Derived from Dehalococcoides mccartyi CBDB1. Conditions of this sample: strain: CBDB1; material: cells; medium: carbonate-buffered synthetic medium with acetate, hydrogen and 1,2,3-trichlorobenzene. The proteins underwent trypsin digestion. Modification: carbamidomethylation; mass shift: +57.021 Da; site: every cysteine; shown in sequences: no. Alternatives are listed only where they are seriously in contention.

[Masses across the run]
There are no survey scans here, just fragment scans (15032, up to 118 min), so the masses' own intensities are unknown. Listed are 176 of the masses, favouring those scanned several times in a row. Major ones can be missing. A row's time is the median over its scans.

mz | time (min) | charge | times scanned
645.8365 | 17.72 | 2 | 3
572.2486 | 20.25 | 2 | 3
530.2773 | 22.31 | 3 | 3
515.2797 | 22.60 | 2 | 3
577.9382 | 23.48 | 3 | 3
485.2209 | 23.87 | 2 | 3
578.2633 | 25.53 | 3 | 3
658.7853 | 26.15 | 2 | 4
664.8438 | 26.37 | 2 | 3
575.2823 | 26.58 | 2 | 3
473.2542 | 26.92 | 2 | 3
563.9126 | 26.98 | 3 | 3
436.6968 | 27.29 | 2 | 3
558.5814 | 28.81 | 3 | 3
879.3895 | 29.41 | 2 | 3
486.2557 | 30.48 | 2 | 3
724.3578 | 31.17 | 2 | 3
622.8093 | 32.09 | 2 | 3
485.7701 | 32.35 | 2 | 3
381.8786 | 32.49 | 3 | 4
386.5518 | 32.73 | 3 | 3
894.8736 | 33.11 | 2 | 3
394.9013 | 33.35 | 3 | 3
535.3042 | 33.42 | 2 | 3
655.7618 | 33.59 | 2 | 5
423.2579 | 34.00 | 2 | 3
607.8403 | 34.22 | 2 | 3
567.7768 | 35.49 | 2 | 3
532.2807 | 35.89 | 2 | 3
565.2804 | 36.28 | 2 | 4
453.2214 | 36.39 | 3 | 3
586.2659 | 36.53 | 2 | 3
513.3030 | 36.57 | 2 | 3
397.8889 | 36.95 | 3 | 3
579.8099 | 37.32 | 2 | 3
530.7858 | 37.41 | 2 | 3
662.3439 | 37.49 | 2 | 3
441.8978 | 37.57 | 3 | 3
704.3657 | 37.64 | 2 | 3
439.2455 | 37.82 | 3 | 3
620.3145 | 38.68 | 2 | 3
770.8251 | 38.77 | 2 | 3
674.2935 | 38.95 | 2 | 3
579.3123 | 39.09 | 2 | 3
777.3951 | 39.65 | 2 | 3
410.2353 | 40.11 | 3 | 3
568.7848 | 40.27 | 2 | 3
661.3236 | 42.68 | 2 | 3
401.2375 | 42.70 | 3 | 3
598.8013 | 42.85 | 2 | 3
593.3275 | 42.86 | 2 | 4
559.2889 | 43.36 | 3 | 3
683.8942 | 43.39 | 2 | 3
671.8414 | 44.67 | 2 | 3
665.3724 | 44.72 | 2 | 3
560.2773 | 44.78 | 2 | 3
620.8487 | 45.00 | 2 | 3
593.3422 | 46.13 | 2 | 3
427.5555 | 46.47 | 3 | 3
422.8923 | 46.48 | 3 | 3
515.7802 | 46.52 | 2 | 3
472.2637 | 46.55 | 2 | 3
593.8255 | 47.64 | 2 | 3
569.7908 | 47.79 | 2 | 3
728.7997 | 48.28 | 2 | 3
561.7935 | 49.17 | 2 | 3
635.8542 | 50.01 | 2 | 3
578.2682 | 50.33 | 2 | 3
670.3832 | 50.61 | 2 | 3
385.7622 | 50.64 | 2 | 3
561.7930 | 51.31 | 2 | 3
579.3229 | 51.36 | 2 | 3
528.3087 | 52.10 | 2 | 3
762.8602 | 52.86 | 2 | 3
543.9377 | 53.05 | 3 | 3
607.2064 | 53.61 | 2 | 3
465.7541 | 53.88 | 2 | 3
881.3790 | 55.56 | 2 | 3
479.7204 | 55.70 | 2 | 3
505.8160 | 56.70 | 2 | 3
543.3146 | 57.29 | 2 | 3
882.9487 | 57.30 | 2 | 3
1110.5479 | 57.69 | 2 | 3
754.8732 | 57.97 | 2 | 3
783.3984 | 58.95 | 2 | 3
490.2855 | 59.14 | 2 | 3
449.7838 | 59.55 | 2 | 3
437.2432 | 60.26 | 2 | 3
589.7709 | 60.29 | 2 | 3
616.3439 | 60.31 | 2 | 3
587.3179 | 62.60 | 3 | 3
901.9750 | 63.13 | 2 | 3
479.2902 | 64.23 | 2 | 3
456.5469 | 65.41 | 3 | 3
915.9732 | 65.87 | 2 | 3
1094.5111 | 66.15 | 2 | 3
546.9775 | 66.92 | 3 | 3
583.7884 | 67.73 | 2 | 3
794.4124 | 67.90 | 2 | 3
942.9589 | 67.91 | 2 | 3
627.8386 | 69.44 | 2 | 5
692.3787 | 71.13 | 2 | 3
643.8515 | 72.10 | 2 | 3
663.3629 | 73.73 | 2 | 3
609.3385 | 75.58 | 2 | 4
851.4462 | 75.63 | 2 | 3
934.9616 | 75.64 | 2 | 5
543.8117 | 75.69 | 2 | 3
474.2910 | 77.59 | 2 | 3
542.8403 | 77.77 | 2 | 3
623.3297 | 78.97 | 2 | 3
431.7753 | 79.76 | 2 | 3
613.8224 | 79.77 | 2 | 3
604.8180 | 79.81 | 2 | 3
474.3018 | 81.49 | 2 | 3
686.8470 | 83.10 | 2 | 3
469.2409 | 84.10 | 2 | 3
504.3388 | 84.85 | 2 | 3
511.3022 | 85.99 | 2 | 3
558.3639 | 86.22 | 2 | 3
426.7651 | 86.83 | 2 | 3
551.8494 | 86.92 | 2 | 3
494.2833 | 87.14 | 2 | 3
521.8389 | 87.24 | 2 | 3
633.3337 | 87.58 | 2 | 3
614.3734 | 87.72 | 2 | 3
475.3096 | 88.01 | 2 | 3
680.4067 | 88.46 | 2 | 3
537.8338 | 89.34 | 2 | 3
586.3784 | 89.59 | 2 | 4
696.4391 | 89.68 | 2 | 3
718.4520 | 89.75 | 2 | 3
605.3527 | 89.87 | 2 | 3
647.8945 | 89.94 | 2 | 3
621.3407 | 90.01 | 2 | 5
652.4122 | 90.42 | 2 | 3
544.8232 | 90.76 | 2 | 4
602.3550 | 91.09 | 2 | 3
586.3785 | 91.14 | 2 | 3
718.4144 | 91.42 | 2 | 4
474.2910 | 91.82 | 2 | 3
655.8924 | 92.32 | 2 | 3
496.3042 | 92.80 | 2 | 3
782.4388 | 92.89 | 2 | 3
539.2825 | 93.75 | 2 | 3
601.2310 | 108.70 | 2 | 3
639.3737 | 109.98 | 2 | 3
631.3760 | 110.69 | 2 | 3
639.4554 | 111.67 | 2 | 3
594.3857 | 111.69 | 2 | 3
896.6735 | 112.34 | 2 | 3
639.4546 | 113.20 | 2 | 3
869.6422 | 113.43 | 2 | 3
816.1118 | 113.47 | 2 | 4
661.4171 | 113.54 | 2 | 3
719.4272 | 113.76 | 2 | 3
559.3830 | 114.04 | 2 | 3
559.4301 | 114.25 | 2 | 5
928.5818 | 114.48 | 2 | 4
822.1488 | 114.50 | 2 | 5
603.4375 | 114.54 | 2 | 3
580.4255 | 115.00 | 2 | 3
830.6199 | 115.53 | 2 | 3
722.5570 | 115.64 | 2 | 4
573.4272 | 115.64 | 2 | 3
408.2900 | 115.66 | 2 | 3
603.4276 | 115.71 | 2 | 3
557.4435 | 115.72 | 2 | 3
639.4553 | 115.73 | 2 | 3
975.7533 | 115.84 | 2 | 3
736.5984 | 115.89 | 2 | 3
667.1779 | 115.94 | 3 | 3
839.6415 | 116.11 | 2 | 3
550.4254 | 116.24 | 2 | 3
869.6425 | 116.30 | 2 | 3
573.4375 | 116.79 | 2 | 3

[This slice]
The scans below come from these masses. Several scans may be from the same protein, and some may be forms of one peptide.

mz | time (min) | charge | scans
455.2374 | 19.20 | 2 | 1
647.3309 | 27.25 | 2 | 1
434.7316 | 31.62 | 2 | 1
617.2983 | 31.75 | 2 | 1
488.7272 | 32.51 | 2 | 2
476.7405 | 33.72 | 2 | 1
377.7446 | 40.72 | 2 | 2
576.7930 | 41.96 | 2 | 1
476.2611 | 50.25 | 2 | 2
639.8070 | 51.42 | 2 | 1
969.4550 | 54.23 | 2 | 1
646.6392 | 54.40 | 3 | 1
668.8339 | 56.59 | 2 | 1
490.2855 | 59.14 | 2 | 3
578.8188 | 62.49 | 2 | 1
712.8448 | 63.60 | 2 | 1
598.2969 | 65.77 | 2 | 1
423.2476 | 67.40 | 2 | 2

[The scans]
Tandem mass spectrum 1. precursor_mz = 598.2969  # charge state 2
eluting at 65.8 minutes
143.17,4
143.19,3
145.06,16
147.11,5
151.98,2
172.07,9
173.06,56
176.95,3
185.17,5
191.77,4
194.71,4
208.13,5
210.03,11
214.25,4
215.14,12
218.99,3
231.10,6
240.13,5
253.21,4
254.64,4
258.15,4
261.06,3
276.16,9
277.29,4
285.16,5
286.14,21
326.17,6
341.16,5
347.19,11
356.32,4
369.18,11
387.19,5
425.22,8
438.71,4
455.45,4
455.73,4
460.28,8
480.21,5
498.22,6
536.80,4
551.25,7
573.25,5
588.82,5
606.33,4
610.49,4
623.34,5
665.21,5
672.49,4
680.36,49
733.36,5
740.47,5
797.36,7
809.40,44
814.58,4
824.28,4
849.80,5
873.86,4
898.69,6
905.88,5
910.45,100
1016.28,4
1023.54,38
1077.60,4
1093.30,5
First choice: [Carbamyl]-EITEGYLAEK
Conf.: probable
Protein: Acetyltransferase, GNAT family (cbdbA1135, A0A916KMU0)
Assignments:
147.11  y1 +K
276.16  y2 +E
347.19  y3 +A
460.28  y4 +L
623.34  y5 +Y
680.36  y6 +G
809.40  y7 +E
910.45  y8 +T
455.73  y8 2+
1023.54  y9 +I
173.06  b1 +[Carbamyl]-E
286.14  b2 +I
387.19  b3 +T
573.25  b5 +EG
369.18  b3-H2O
498.22  b4-H2O
145.06  a1
258.15  a2
215.14  internal IT
231.10  internal TE

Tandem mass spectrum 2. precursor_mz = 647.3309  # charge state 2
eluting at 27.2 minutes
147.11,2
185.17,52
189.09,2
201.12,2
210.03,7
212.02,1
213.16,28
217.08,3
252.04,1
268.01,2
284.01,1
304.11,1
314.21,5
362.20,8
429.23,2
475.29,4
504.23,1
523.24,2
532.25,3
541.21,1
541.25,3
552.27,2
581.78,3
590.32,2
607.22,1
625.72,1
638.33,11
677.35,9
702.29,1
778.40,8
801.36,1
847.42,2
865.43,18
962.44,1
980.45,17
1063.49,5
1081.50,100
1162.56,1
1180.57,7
First choice: IVTDSTSDISQK
Conf.: secure
Protein: DegV family protein (cbdbA1190, A0A916KMV8)
Assignments:
147.11  y1 +K
362.20  y3 +SQ
475.29  y4 +I
590.32  y5 +D
677.35  y6 +S
778.40  y7 +T
865.43  y8 +S
980.45  y9 +D
1081.50  y10 +T
541.25  y10 2+
1180.57  y11 +V
213.16  b2 +IV
314.21  b3 +T
429.23  b4 +D
847.42  y8-H2O
962.44  y9-H2O
1063.49  y10-H2O
532.25  y10-H2O 2+
1162.56  y11-H2O
581.78  y11-H2O 2+
801.36  b8-H2O
185.17  a2
638.33  precursor-H2O 2+
189.09  internal ST
201.12  internal VT
217.08  internal TD
304.11  internal TDS

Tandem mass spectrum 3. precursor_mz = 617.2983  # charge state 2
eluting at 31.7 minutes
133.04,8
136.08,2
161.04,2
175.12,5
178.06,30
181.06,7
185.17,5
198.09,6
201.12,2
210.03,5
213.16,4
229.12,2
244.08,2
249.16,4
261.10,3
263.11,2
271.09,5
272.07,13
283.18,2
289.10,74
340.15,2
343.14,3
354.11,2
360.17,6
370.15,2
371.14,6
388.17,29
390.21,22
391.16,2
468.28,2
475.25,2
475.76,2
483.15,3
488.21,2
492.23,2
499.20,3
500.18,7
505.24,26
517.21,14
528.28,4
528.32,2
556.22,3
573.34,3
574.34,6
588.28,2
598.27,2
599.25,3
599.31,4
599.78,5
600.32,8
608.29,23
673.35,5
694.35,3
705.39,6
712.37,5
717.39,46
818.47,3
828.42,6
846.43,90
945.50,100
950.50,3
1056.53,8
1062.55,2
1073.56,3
First choice: CQVEVIDSQR
Conf.: secure
Protein: DegV family protein (cbdbA1190, A0A916KMV8)
Assignments:
175.12  y1 +R
390.21  y3 +SQ
505.24  y4 +D
717.39  y6 +VI
846.43  y7 +E
945.50  y8 +V
1073.56  y9 +Q
289.10  b2 +CQ
388.17  b3 +V
517.21  b4 +E
488.21  y4-NH3
828.42  y7-H2O
1056.53  y9-NH3
528.28  y9-H2O 2+
271.09  b2-H2O
272.07  b2-NH3
370.15  b3-H2O
371.14  b3-NH3
499.20  b4-H2O
500.18  b4-NH3
598.27  b5-H2O
599.25  b5-NH3
133.04  a1
261.10  a2
360.17  a3
608.29  precursor-H2O 2+
185.17  internal VI-CO
201.12  internal VE-CO
213.16  internal VI
229.12  internal VE

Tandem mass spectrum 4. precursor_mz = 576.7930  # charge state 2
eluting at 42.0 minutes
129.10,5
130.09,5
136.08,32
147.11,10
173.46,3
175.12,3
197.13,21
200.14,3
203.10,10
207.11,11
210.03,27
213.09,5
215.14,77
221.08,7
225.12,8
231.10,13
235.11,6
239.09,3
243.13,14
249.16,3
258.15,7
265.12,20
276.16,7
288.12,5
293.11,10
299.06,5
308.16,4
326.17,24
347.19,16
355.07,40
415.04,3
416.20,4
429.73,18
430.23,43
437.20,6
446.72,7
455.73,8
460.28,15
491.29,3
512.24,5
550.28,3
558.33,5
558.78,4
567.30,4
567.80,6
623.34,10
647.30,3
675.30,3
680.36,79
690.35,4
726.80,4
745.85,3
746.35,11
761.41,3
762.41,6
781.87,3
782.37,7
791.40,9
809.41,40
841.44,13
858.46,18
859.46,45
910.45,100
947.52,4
Relative to scan 1, this peptide measures about 43.01 Da lighter. The peaks in common include that scan's y2, y3, y4, y5, y6, y7, y8 and y8 2+. Shifted by that mass: that scan's b2 to 243.13.
First choice: EITEGYLAEK
Conf.: secure
Protein: Acetyltransferase, GNAT family (cbdbA1135, A0A916KMU0)
Assignments:
147.11  y1 +K
276.16  y2 +E
347.19  y3 +A
460.28  y4 +L
623.34  y5 +Y
680.36  y6 +G
809.41  y7 +E
910.45  y8 +T
455.73  y8 2+
243.13  b2 +EI
129.10  y1-H2O
130.09  y1-NH3
258.15  y2-H2O
791.40  y7-H2O
446.72  y8-H2O 2+
225.12  b2-H2O
326.17  b3-H2O
512.24  b5-H2O
675.30  b6-H2O
215.14  a2
203.10  internal TE-CO
213.09  internal TE-H2O
231.10  internal TE
288.12  internal TEG
136.08  imm. Y

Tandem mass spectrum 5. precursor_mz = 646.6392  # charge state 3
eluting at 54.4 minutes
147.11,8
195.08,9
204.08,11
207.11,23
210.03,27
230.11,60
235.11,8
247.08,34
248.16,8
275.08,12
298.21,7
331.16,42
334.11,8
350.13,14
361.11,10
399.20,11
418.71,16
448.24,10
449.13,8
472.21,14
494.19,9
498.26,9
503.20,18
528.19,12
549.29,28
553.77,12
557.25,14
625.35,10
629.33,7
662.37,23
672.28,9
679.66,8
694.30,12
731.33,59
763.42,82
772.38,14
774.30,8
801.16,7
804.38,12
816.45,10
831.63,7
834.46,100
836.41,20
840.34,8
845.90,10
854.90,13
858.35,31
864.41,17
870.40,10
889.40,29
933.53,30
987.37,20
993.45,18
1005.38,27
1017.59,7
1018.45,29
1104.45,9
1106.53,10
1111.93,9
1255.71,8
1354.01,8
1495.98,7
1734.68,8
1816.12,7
First choice: TQTPEDADM[Oxidation]VATLTEATK
Conf.: secure
Protein: Acetyltransferase, GNAT family (cbdbA1135, A0A916KMU0)
Assignments:
147.11  y1 +K
248.16  y2 +T
448.24  y4 +EA
549.29  y5 +T
662.37  y6 +L
763.42  y7 +T
834.46  y8 +A
933.53  y9 +V
804.38  y15 2+
854.90  y16 2+ +T
230.11  b2 +TQ
331.16  b3 +T
557.25  b5 +PE
672.28  b6 +D
858.35  b8 +AD
1005.38  b9 +M[Oxidation]
1104.45  b10 +V
816.45  y8-H2O
772.38  y15-CH4SO 2+
845.90  y16-H2O 2+
840.34  b8-H2O
987.37  b9-H2O
334.11  internal ADM[Oxidation]
449.13  internal DADM[Oxidation]
528.19  internal PEDAD
Another precursor seems to contribute: ALLEGLSEESSR, 2+, precursor 645.83. Ions: b3 298.21, y6 694.30, y8 864.41, y9 993.45, y10 1106.53

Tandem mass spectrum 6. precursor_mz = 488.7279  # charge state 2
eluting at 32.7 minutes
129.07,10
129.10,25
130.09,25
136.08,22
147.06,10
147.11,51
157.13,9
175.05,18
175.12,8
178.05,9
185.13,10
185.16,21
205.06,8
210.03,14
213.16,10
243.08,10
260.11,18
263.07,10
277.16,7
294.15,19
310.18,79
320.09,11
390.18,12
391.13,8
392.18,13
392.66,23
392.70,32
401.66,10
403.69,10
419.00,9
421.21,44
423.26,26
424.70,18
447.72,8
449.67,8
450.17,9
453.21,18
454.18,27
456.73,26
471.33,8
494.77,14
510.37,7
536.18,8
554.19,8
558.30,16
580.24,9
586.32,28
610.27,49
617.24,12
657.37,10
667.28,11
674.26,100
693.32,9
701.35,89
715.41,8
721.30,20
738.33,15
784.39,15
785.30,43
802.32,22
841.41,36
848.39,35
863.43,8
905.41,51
First choice: AGM[Oxidation]DYLYK
Conf.: secure
Protein: DegV family protein (cbdbA1190, A0A916KMV8)
Assignments:
147.11  y1 +K
310.18  y2 +Y
423.26  y3 +L
586.32  y4 +Y
701.35  y5 +D
848.39  y6 +M[Oxidation]
424.70  y6 2+
905.41  y7 +G
453.21  y7 2+
129.07  b2 +AG
391.13  b4 +M[Oxidation]D
554.19  b5 +Y
667.28  b6 +L
129.10  y1-H2O
130.09  y1-NH3
784.39  y6-CH4SO
392.70  y6-CH4SO 2+
841.41  y7-CH4SO
421.21  y7-CH4SO 2+
536.18  b5-H2O
456.73  precursor-CH4SO 2+
320.09  internal GM[Oxidation]D
392.18  internal DYL
136.08  imm. Y

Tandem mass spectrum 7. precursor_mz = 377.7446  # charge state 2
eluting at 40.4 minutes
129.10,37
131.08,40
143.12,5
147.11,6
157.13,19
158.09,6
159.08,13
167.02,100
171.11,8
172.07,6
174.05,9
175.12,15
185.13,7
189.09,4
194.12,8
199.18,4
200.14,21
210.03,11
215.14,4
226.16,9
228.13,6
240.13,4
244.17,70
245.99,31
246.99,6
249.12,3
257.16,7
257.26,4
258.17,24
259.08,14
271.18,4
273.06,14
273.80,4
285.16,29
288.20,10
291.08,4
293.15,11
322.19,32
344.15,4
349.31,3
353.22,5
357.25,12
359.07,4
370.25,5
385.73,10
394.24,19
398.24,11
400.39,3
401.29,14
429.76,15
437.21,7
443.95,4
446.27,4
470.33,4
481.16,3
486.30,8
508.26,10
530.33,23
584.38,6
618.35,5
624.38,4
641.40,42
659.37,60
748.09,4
First choice: LGNILPK
Conf.: secure
Protein: DegV family protein (cbdbA1190, A0A916KMV8)
Assignments:
147.11  y1 +K
244.17  y2 +P
357.25  y3 +L
470.33  y4 +I
584.38  y5 +N
641.40  y6 +G
171.11  b2 +LG
285.16  b3 +N
398.24  b4 +I
129.10  y1-H2O
226.16  y2-H2O
624.38  y6-NH3
143.12  a2
257.16  a3
370.25  a4

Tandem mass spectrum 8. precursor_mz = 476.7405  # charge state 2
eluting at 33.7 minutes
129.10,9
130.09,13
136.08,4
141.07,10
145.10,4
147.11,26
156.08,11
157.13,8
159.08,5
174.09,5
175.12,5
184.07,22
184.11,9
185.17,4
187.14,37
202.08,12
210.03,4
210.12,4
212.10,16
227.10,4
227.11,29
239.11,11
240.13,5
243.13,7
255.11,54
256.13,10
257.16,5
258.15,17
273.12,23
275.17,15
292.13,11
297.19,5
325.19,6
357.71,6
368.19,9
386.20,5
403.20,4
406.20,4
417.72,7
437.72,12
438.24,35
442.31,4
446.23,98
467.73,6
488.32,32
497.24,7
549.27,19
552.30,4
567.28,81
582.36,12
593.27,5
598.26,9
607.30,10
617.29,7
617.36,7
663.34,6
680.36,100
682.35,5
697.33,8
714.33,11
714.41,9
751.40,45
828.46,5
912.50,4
First choice: [Carbamyl]-GTAIEYQK
Conf.: favoured
Protein: Uncharacterized protein (CVH13_00725, A0A142V992), if the peptide is right
Assignments:
147.11  y1 +K
275.17  y2 +Q
438.24  y3 +Y
567.28  y4 +E
680.36  y5 +I
751.40  y6 +A
202.08  b2 +[Carbamyl]-GT
273.12  b3 +A
386.20  b4 +I
129.10  y1-H2O
130.09  y1-NH3
257.16  y2-H2O
258.15  y2-NH3
549.27  y4-H2O
663.34  y5-NH3
417.72  y7-H2O 2+
184.07  b2-H2O
255.11  b3-H2O
368.19  b4-H2O
497.24  b5-H2O
174.09  a2
467.73  precursor-H2O 2+
243.13  internal IE
292.13  internal YQ
406.20  internal IEY
136.08  imm. Y

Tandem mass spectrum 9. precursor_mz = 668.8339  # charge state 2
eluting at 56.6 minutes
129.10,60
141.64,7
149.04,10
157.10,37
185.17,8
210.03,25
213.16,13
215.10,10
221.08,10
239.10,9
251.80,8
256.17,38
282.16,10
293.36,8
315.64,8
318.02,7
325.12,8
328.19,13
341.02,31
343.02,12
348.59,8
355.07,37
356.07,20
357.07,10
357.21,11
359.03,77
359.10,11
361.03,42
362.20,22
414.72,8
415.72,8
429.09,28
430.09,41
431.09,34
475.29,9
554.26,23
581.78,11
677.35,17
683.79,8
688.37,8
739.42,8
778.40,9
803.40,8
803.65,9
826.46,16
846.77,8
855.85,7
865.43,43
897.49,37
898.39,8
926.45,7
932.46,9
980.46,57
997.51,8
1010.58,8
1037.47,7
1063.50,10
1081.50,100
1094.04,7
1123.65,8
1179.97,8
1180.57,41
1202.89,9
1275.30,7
Compared with scan 2, this peptide measures about 43.01 Da heavier. Recurring here: scan 2's y3, y4, y6, y7, y8, y9, y10 and y11. Moved by the same mass: that scan's b2 to 256.17, b3 to 357.21.
First choice: [Carbamyl]-IVTDSTSDISQK
Conf.: probable
Protein: DegV family protein (cbdbA1190, A0A916KMV8)
Assignments:
362.20  y3 +SQK
475.29  y4 +I
677.35  y6 +SD
778.40  y7 +T
865.43  y8 +S
980.46  y9 +D
1081.50  y10 +T
1180.57  y11 +V
157.10  b1 +[Carbamyl]-I
256.17  b2 +V
357.21  b3 +T
1063.50  y10-H2O
581.78  y11-H2O 2+
129.10  a1

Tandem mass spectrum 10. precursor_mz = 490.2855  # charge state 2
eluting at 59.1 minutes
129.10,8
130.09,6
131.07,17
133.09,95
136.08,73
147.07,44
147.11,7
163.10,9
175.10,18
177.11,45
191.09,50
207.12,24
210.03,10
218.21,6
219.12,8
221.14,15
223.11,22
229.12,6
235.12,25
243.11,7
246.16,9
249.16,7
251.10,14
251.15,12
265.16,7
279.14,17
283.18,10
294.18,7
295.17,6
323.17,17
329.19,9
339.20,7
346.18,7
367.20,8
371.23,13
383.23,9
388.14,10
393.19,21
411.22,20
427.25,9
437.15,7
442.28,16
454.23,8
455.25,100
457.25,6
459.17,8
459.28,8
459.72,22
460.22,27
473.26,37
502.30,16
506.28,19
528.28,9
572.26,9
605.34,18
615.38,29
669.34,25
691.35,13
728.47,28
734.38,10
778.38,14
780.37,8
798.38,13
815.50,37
First choice: YSILNQLK as its M+1 isotope
Conf.: secure
Protein: Carbamoyl phosphate synthase small chain (carA, A0A916KMR3)
Assignments:
147.11  y1 +K
502.30  y4 +NQL
615.38  y5 +L
728.47  y6 +I
815.50  y7 +S
251.10  b2 +YS
129.10  y1-H2O
130.09  y1-NH3
371.23  y3-NH3
346.18  b3-H2O
223.11  a2
136.08  imm. Y

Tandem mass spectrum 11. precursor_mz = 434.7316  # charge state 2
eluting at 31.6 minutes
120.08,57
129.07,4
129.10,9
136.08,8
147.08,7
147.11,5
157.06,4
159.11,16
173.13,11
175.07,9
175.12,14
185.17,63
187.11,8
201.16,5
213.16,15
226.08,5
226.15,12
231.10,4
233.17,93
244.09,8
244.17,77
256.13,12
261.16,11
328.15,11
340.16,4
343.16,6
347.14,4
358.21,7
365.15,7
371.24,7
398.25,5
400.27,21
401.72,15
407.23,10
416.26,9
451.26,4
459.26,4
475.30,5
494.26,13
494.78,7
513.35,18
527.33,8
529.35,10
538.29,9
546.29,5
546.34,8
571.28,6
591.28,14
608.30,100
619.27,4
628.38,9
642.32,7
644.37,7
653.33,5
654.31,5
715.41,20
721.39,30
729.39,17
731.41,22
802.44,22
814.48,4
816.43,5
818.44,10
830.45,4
First choice: FINSYPK
Conf.: secure
Protein: DegV family protein (cbdbA1190, A0A916KMV8)
Assignments:
147.11  y1 +K
244.17  y2 +P
407.23  y3 +Y
494.26  y4 +S
608.30  y5 +N
721.39  y6 +I
261.16  b2 +FI
129.10  y1-H2O
226.15  y2-H2O
591.28  y5-NH3
233.17  a2
347.14  internal NSY-H2O
365.15  internal NSY
120.08  imm. F
136.08  imm. Y

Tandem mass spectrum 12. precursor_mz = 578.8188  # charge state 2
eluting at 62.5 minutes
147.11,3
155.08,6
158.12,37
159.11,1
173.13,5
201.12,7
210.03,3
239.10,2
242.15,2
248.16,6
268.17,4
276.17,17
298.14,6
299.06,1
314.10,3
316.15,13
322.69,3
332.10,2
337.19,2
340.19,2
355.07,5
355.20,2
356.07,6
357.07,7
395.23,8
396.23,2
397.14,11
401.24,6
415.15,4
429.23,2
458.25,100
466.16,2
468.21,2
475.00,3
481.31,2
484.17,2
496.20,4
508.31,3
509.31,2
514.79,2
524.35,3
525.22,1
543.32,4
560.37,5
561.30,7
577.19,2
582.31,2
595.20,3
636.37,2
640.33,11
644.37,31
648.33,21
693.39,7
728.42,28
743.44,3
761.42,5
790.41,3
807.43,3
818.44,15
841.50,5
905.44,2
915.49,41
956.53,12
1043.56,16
First choice: AGIPGISGLDTR
Conf.: secure
Protein: Carbamoyl phosphate synthase small chain (carA, A0A916KMR3)
Assignments:
276.17  y2 +TR
561.30  y5 +GLD
648.33  y6 +S
761.42  y7 +I
818.44  y8 +G
915.49  y9 +P
458.25  y9 2+
514.79  y10 2+ +I
242.15  b3 +AGI
396.23  b5 +PG
509.31  b6 +I
481.31  a6
155.08  internal PG
268.17  internal GIP
355.20  internal PGIS
Another precursor seems to contribute: ISDIPEIIEK, 2+, precursor 578.83. Ions: y1 147.11, b2 201.12, b3 316.15, b4 429.23, y6 728.42, y7 841.50, y8 956.53, y9 1043.56

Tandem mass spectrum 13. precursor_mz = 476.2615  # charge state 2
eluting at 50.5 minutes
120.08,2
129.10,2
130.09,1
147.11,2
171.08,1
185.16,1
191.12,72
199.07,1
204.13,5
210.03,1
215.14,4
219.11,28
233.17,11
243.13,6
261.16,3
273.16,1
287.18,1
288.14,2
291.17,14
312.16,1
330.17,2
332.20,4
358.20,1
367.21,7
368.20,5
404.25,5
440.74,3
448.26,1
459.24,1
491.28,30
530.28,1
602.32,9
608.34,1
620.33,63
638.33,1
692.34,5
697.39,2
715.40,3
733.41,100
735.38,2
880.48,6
First choice: AFIESLSGK
Conf.: secure
Protein: Uncharacterized protein (CVH13_00725, A0A142V992)
Assignments:
147.11  y1 +K
204.13  y2 +G
291.17  y3 +S
404.25  y4 +L
491.28  y5 +S
620.33  y6 +E
733.41  y7 +I
367.21  y7 2+
880.48  y8 +F
440.74  y8 2+
219.11  b2 +AF
332.20  b3 +I
129.10  y1-H2O
130.09  y1-NH3
273.16  y3-H2O
602.32  y6-H2O
715.40  y7-H2O
358.20  y7-H2O 2+
191.12  a2
215.14  internal IE-CO
233.17  internal FI-CO
243.13  internal IE
261.16  internal FI
312.16  internal IES-H2O
330.17  internal IES
120.08  imm. F

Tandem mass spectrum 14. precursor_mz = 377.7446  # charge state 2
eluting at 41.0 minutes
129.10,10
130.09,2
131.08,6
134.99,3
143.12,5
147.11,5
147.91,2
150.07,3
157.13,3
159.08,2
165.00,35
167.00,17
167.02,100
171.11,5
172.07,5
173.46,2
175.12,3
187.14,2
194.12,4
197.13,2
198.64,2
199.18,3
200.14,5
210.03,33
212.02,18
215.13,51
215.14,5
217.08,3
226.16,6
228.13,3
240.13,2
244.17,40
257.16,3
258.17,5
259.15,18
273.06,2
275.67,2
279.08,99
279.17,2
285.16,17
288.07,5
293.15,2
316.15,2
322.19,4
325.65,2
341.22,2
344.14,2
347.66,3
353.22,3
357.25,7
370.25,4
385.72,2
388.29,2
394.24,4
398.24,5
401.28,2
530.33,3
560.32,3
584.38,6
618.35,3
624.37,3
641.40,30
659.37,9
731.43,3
The same precursor as scan 7. Recurring here: scan 7's b2, b3, b4, y1, y2, y3, y5 and y6.
First choice: LGNILPK
Conf.: secure
Protein: DegV family protein (cbdbA1190, A0A916KMV8)
Assignments:
147.11  y1 +K
244.17  y2 +P
357.25  y3 +L
584.38  y5 +NI
641.40  y6 +G
171.11  b2 +LG
285.16  b3 +N
398.24  b4 +I
129.10  y1-H2O
130.09  y1-NH3
226.16  y2-H2O
624.37  y6-NH3
143.12  a2
257.16  a3
370.25  a4
341.22  internal NIL

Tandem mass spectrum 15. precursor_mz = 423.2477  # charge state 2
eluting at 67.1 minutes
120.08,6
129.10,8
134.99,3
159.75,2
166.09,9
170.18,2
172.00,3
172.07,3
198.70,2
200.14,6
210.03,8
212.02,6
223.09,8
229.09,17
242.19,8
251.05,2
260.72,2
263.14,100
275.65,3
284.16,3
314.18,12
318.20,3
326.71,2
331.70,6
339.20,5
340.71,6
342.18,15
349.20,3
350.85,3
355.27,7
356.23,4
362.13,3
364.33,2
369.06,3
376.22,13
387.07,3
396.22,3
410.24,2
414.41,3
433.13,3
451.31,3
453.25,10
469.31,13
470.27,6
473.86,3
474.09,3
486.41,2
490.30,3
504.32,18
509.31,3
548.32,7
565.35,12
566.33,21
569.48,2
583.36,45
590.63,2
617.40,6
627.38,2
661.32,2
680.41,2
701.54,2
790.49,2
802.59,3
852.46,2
First choice: GGNLKLPF
Conf.: secure
Protein: Acetyltransferase, GNAT family (cbdbA1135, A0A916KMU0)
Assignments:
166.09  y1 +F
263.14  y2 +P
376.22  y3 +L
504.32  y4 +K
617.40  y5 +L
229.09  b3 +GGN
342.18  b4 +L
470.27  b5 +K
583.36  b6 +L
680.41  b7 +P
340.71  b7 2+
453.25  b5-NH3
565.35  b6-H2O
566.33  b6-NH3
331.70  b7-H2O 2+
314.18  a4
172.07  internal GN
242.19  internal LK
355.27  internal LKL
356.23  internal NLK
469.31  internal NLKL
120.08  imm. F

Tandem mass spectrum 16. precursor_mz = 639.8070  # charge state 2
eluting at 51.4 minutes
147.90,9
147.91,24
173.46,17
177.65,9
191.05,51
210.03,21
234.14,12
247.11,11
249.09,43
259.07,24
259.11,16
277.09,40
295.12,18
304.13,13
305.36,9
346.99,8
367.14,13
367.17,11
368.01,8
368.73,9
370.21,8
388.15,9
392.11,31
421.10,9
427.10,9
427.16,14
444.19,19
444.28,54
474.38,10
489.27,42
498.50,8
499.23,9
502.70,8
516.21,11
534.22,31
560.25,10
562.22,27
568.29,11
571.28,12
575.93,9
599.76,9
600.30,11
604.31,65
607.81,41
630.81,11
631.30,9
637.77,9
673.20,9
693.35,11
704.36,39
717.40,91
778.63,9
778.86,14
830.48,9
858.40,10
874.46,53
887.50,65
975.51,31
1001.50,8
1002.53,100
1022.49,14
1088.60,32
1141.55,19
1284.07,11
First choice: M[Oxidation]EDGIICPLSK
Conf.: secure
Protein: DegV family protein (cbdbA1190, A0A916KMV8)
Assignments:
234.14  y2 +SK
444.28  y4 +PL
604.31  y5 +C
717.40  y6 +I
830.48  y7 +I
887.50  y8 +G
1002.53  y9 +D
277.09  b2 +M[Oxidation]E
392.11  b3 +D
562.22  b5 +GI
259.07  b2-H2O
249.09  a2
534.22  a5
607.81  precursor-CH4SO 2+
630.81  precursor-H2O 2+
631.30  precursor-NH3 2+

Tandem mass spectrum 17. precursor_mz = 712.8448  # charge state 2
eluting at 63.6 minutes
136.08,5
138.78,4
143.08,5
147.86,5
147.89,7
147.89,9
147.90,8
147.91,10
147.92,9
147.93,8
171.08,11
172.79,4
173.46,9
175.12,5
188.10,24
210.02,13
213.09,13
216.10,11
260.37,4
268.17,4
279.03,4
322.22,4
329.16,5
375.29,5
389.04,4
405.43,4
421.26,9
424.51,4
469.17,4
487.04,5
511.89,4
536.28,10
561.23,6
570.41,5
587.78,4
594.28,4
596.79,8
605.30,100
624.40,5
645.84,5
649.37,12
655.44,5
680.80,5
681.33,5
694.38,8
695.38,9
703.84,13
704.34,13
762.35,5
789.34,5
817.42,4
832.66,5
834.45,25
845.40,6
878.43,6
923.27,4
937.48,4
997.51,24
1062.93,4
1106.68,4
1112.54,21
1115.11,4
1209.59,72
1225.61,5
First choice: NTPDYGQIDFVR
Conf.: secure
Protein: Carbamoyl phosphate synthase small chain (carA, A0A916KMR3)
Assignments:
175.12  y1 +R
421.26  y3 +FV
536.28  y4 +D
649.37  y5 +I
834.45  y7 +GQ
997.51  y8 +Y
1112.54  y9 +D
1209.59  y10 +P
605.30  y10 2+
216.10  b2 +NT
817.42  y7-NH3
596.79  y10-NH3 2+
188.10  a2
703.84  precursor-H2O 2+
704.34  precursor-NH3 2+
213.09  internal PD
561.23  internal PDYGQ
136.08  imm. Y

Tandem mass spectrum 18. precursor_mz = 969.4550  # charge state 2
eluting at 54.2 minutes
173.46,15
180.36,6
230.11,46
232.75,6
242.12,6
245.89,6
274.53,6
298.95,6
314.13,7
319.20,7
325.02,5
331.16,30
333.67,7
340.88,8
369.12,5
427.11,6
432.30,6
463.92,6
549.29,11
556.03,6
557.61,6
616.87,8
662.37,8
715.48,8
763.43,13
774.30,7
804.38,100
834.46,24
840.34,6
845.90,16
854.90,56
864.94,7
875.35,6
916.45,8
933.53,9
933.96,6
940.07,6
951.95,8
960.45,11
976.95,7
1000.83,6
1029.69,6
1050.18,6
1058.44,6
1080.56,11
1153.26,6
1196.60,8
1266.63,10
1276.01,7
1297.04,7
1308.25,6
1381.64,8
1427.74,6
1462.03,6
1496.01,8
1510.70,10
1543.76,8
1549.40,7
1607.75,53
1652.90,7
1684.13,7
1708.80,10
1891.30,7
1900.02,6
Same neutral mass as scan 5, in a different charge state and at about the same time. Shared peaks include scan 5's b3, y5, y6, y7, y8, y9, y15 2+ and y16 2+.
First choice: TQTPEDADM[Oxidation]VATLTEATK
Conf.: secure
Protein: Acetyltransferase, GNAT family (cbdbA1135, A0A916KMU0)
Assignments:
319.20  y3 +ATK
549.29  y5 +TE
662.37  y6 +L
763.43  y7 +T
834.46  y8 +A
933.53  y9 +V
1080.56  y10 +M[Oxidation]
1266.63  y12 +AD
1381.64  y13 +D
1510.70  y14 +E
1607.75  y15 +P
804.38  y15 2+
1708.80  y16 +T
854.90  y16 2+
230.11  b2 +TQ
331.16  b3 +T
1543.76  y15-CH4SO
845.90  y16-H2O 2+
314.13  b3-NH3
840.34  b8-H2O
960.45  precursor-H2O 2+

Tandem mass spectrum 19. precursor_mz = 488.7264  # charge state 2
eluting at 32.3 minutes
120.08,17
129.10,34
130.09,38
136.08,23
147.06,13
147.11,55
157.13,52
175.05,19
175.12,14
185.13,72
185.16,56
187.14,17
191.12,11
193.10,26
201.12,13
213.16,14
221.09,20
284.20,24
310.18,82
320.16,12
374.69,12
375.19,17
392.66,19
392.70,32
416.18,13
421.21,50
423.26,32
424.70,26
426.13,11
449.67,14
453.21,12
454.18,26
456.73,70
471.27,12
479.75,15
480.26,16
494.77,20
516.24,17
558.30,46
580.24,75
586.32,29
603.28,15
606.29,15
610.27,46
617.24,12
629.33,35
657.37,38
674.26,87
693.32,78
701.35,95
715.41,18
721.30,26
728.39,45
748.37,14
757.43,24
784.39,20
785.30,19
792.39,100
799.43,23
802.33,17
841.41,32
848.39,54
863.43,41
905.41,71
Same precursor as scan 6 and at about the same time. The peaks in common include scan 6's y2, y3, y4, y5, y6, y6 2+, y7 and y7 2+.
First choice: AGM[Oxidation]DYLYK
Conf.: secure
Protein: DegV family protein (cbdbA1190, A0A916KMV8)
Assignments:
147.11  y1 +K
310.18  y2 +Y
423.26  y3 +L
586.32  y4 +Y
701.35  y5 +D
848.39  y6 +M[Oxidation]
424.70  y6 2+
905.41  y7 +G
453.21  y7 2+
129.10  y1-H2O
130.09  y1-NH3
784.39  y6-CH4SO
392.70  y6-CH4SO 2+
416.18  y6-NH3 2+
841.41  y7-CH4SO
421.21  y7-CH4SO 2+
603.28  b6-CH4SO
456.73  precursor-CH4SO 2+
426.13  internal M[Oxidation]DY
136.08  imm. Y

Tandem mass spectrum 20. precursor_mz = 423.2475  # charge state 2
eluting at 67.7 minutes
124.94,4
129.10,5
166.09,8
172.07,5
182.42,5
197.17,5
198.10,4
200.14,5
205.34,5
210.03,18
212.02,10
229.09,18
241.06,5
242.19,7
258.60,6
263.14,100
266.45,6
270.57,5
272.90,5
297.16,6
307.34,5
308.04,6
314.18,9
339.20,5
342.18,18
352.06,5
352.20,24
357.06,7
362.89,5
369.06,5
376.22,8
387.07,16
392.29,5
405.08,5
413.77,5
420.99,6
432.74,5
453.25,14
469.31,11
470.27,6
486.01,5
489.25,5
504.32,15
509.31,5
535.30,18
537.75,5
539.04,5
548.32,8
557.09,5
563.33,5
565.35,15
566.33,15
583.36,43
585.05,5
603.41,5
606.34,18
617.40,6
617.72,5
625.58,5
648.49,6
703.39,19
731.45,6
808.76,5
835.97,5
Same precursor as scan 15. Shared peaks include that scan's b4, b5, b6, y1, y2, y3, y4 and y5.
First choice: GGNLKLPF
Conf.: secure
Protein: Acetyltransferase, GNAT family (cbdbA1135, A0A916KMU0)
Assignments:
166.09  y1 +F
263.14  y2 +P
376.22  y3 +L
504.32  y4 +K
617.40  y5 +L
731.45  y6 +N
229.09  b3 +GGN
342.18  b4 +L
470.27  b5 +K
583.36  b6 +L
453.25  b5-NH3
565.35  b6-H2O
566.33  b6-NH3
314.18  a4
172.07  internal GN
242.19  internal LK
469.31  internal NLKL

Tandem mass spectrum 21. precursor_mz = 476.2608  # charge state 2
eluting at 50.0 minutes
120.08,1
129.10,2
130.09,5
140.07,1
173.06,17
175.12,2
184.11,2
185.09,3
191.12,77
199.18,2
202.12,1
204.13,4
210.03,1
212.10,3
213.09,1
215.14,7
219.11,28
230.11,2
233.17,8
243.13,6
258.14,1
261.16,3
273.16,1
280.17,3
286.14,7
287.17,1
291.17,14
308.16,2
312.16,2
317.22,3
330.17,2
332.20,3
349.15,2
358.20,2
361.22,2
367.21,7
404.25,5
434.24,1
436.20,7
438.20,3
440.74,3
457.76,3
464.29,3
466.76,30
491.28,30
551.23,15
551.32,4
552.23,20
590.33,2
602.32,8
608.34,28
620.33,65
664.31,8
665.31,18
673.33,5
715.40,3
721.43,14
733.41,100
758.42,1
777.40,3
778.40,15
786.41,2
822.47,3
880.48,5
Same precursor as scan 13. Recurring here: that scan's y3, y4, y5, y6, y7, y7 2+, y8 and y8 2+.
First choice: AFIESLSGK
Conf.: secure
Protein: Uncharacterized protein (CVH13_00725, A0A142V992)
Assignments:
204.13  y2 +GK
291.17  y3 +S
404.25  y4 +L
491.28  y5 +S
620.33  y6 +E
733.41  y7 +I
367.21  y7 2+
880.48  y8 +F
440.74  y8 2+
219.11  b2 +AF
332.20  b3 +I
129.10  y1-H2O
130.09  y1-NH3
273.16  y3-H2O
602.32  y6-H2O
715.40  y7-H2O
358.20  y7-H2O 2+
191.12  a2
215.14  internal IE-CO
233.17  internal FI-CO
243.13  internal IE
258.14  internal LSG
261.16  internal FI
312.16  internal IES-H2O
330.17  internal IES
120.08  imm. F

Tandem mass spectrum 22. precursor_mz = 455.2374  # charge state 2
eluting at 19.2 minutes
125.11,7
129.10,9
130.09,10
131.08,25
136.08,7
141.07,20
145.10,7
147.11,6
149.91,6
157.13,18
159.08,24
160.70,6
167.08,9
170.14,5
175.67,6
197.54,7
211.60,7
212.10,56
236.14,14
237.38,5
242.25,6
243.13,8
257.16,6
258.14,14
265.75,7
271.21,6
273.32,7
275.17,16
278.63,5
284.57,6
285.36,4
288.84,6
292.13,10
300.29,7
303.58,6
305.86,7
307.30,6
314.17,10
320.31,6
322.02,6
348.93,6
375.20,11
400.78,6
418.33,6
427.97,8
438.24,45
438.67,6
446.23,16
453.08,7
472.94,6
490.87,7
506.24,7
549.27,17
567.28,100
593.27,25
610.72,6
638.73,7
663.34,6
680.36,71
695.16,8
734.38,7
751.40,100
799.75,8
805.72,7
First choice: GTAIEYQK
Conf.: secure
Protein: Uncharacterized protein (CVH13_00725, A0A142V992)
Assignments:
147.11  y1 +K
275.17  y2 +Q
438.24  y3 +Y
567.28  y4 +E
680.36  y5 +I
751.40  y6 +A
159.08  b2 +GT
129.10  y1-H2O
130.09  y1-NH3
257.16  y2-H2O
258.14  y2-NH3
549.27  y4-H2O
663.34  y5-NH3
141.07  b2-H2O
212.10  b3-H2O
131.08  a2
446.23  precursor-H2O 2+
243.13  internal IE
292.13  internal YQ
314.17  internal AIE
136.08  imm. Y

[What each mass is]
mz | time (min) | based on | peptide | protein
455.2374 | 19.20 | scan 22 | GTAIEYQK | Uncharacterized protein (A0A142V992)
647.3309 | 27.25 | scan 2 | IVTDSTSDISQK | DegV family protein (A0A916KMV8)
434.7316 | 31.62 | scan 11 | FINSYPK | DegV family protein (A0A916KMV8)
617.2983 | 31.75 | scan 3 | CQVEVIDSQR | DegV family protein (A0A916KMV8)
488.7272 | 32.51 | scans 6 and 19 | AGM[Oxidation]DYLYK | DegV family protein (A0A916KMV8)
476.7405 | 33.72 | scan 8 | [Carbamyl]-GTAIEYQK (uncertain) | Uncharacterized protein (A0A142V992), if the peptide is right
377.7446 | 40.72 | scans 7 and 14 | LGNILPK | DegV family protein (A0A916KMV8)
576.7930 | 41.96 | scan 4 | EITEGYLAEK | Acetyltransferase, GNAT family (A0A916KMU0)
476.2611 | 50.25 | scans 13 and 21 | AFIESLSGK | Uncharacterized protein (A0A142V992)
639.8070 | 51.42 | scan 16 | M[Oxidation]EDGIICPLSK | DegV family protein (A0A916KMV8)
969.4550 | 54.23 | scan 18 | TQTPEDADM[Oxidation]VATLTEATK | Acetyltransferase, GNAT family (A0A916KMU0)
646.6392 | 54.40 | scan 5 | TQTPEDADM[Oxidation]VATLTEATK | Acetyltransferase, GNAT family (A0A916KMU0)
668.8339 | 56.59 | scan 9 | [Carbamyl]-IVTDSTSDISQK | DegV family protein (A0A916KMV8)
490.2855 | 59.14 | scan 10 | YSILNQLK as its M+1 isotope | carA
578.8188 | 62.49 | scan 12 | AGIPGISGLDTR | carA
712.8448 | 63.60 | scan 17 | NTPDYGQIDFVR | carA
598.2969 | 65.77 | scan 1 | [Carbamyl]-EITEGYLAEK | Acetyltransferase, GNAT family (A0A916KMU0)
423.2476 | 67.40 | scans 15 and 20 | GGNLKLPF | Acetyltransferase, GNAT family (A0A916KMU0)

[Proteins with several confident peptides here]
- Scans 1, 4, 5, 15, 18 and 20: 3 peptides of Acetyltransferase, GNAT family (cbdbA1135, A0A916KMU0). These scans cover residues 6-23 and 146-163 of its 163 residues.
- Scans 2, 3, 6, 7, 9, 11, 14, 16 and 19: 6 peptides of DegV family protein (cbdbA1190, A0A916KMV8). These scans cover residues 5-16, 110-119, 192-202, 208-222 and 244-250 of its 279 residues.
- Scans 10, 12 and 17: 3 peptides of Carbamoyl phosphate synthase small chain (carA, A0A916KMR3). These scans cover residues 105-116, 147-158 and 189-196 of its 364 residues.
- Scans 13, 21 and 22: 2 peptides of Uncharacterized protein (CVH13_00725, A0A142V992). These scans cover residues 2-9 and 52-60 of its 69 residues. Scan 8 may belong here too.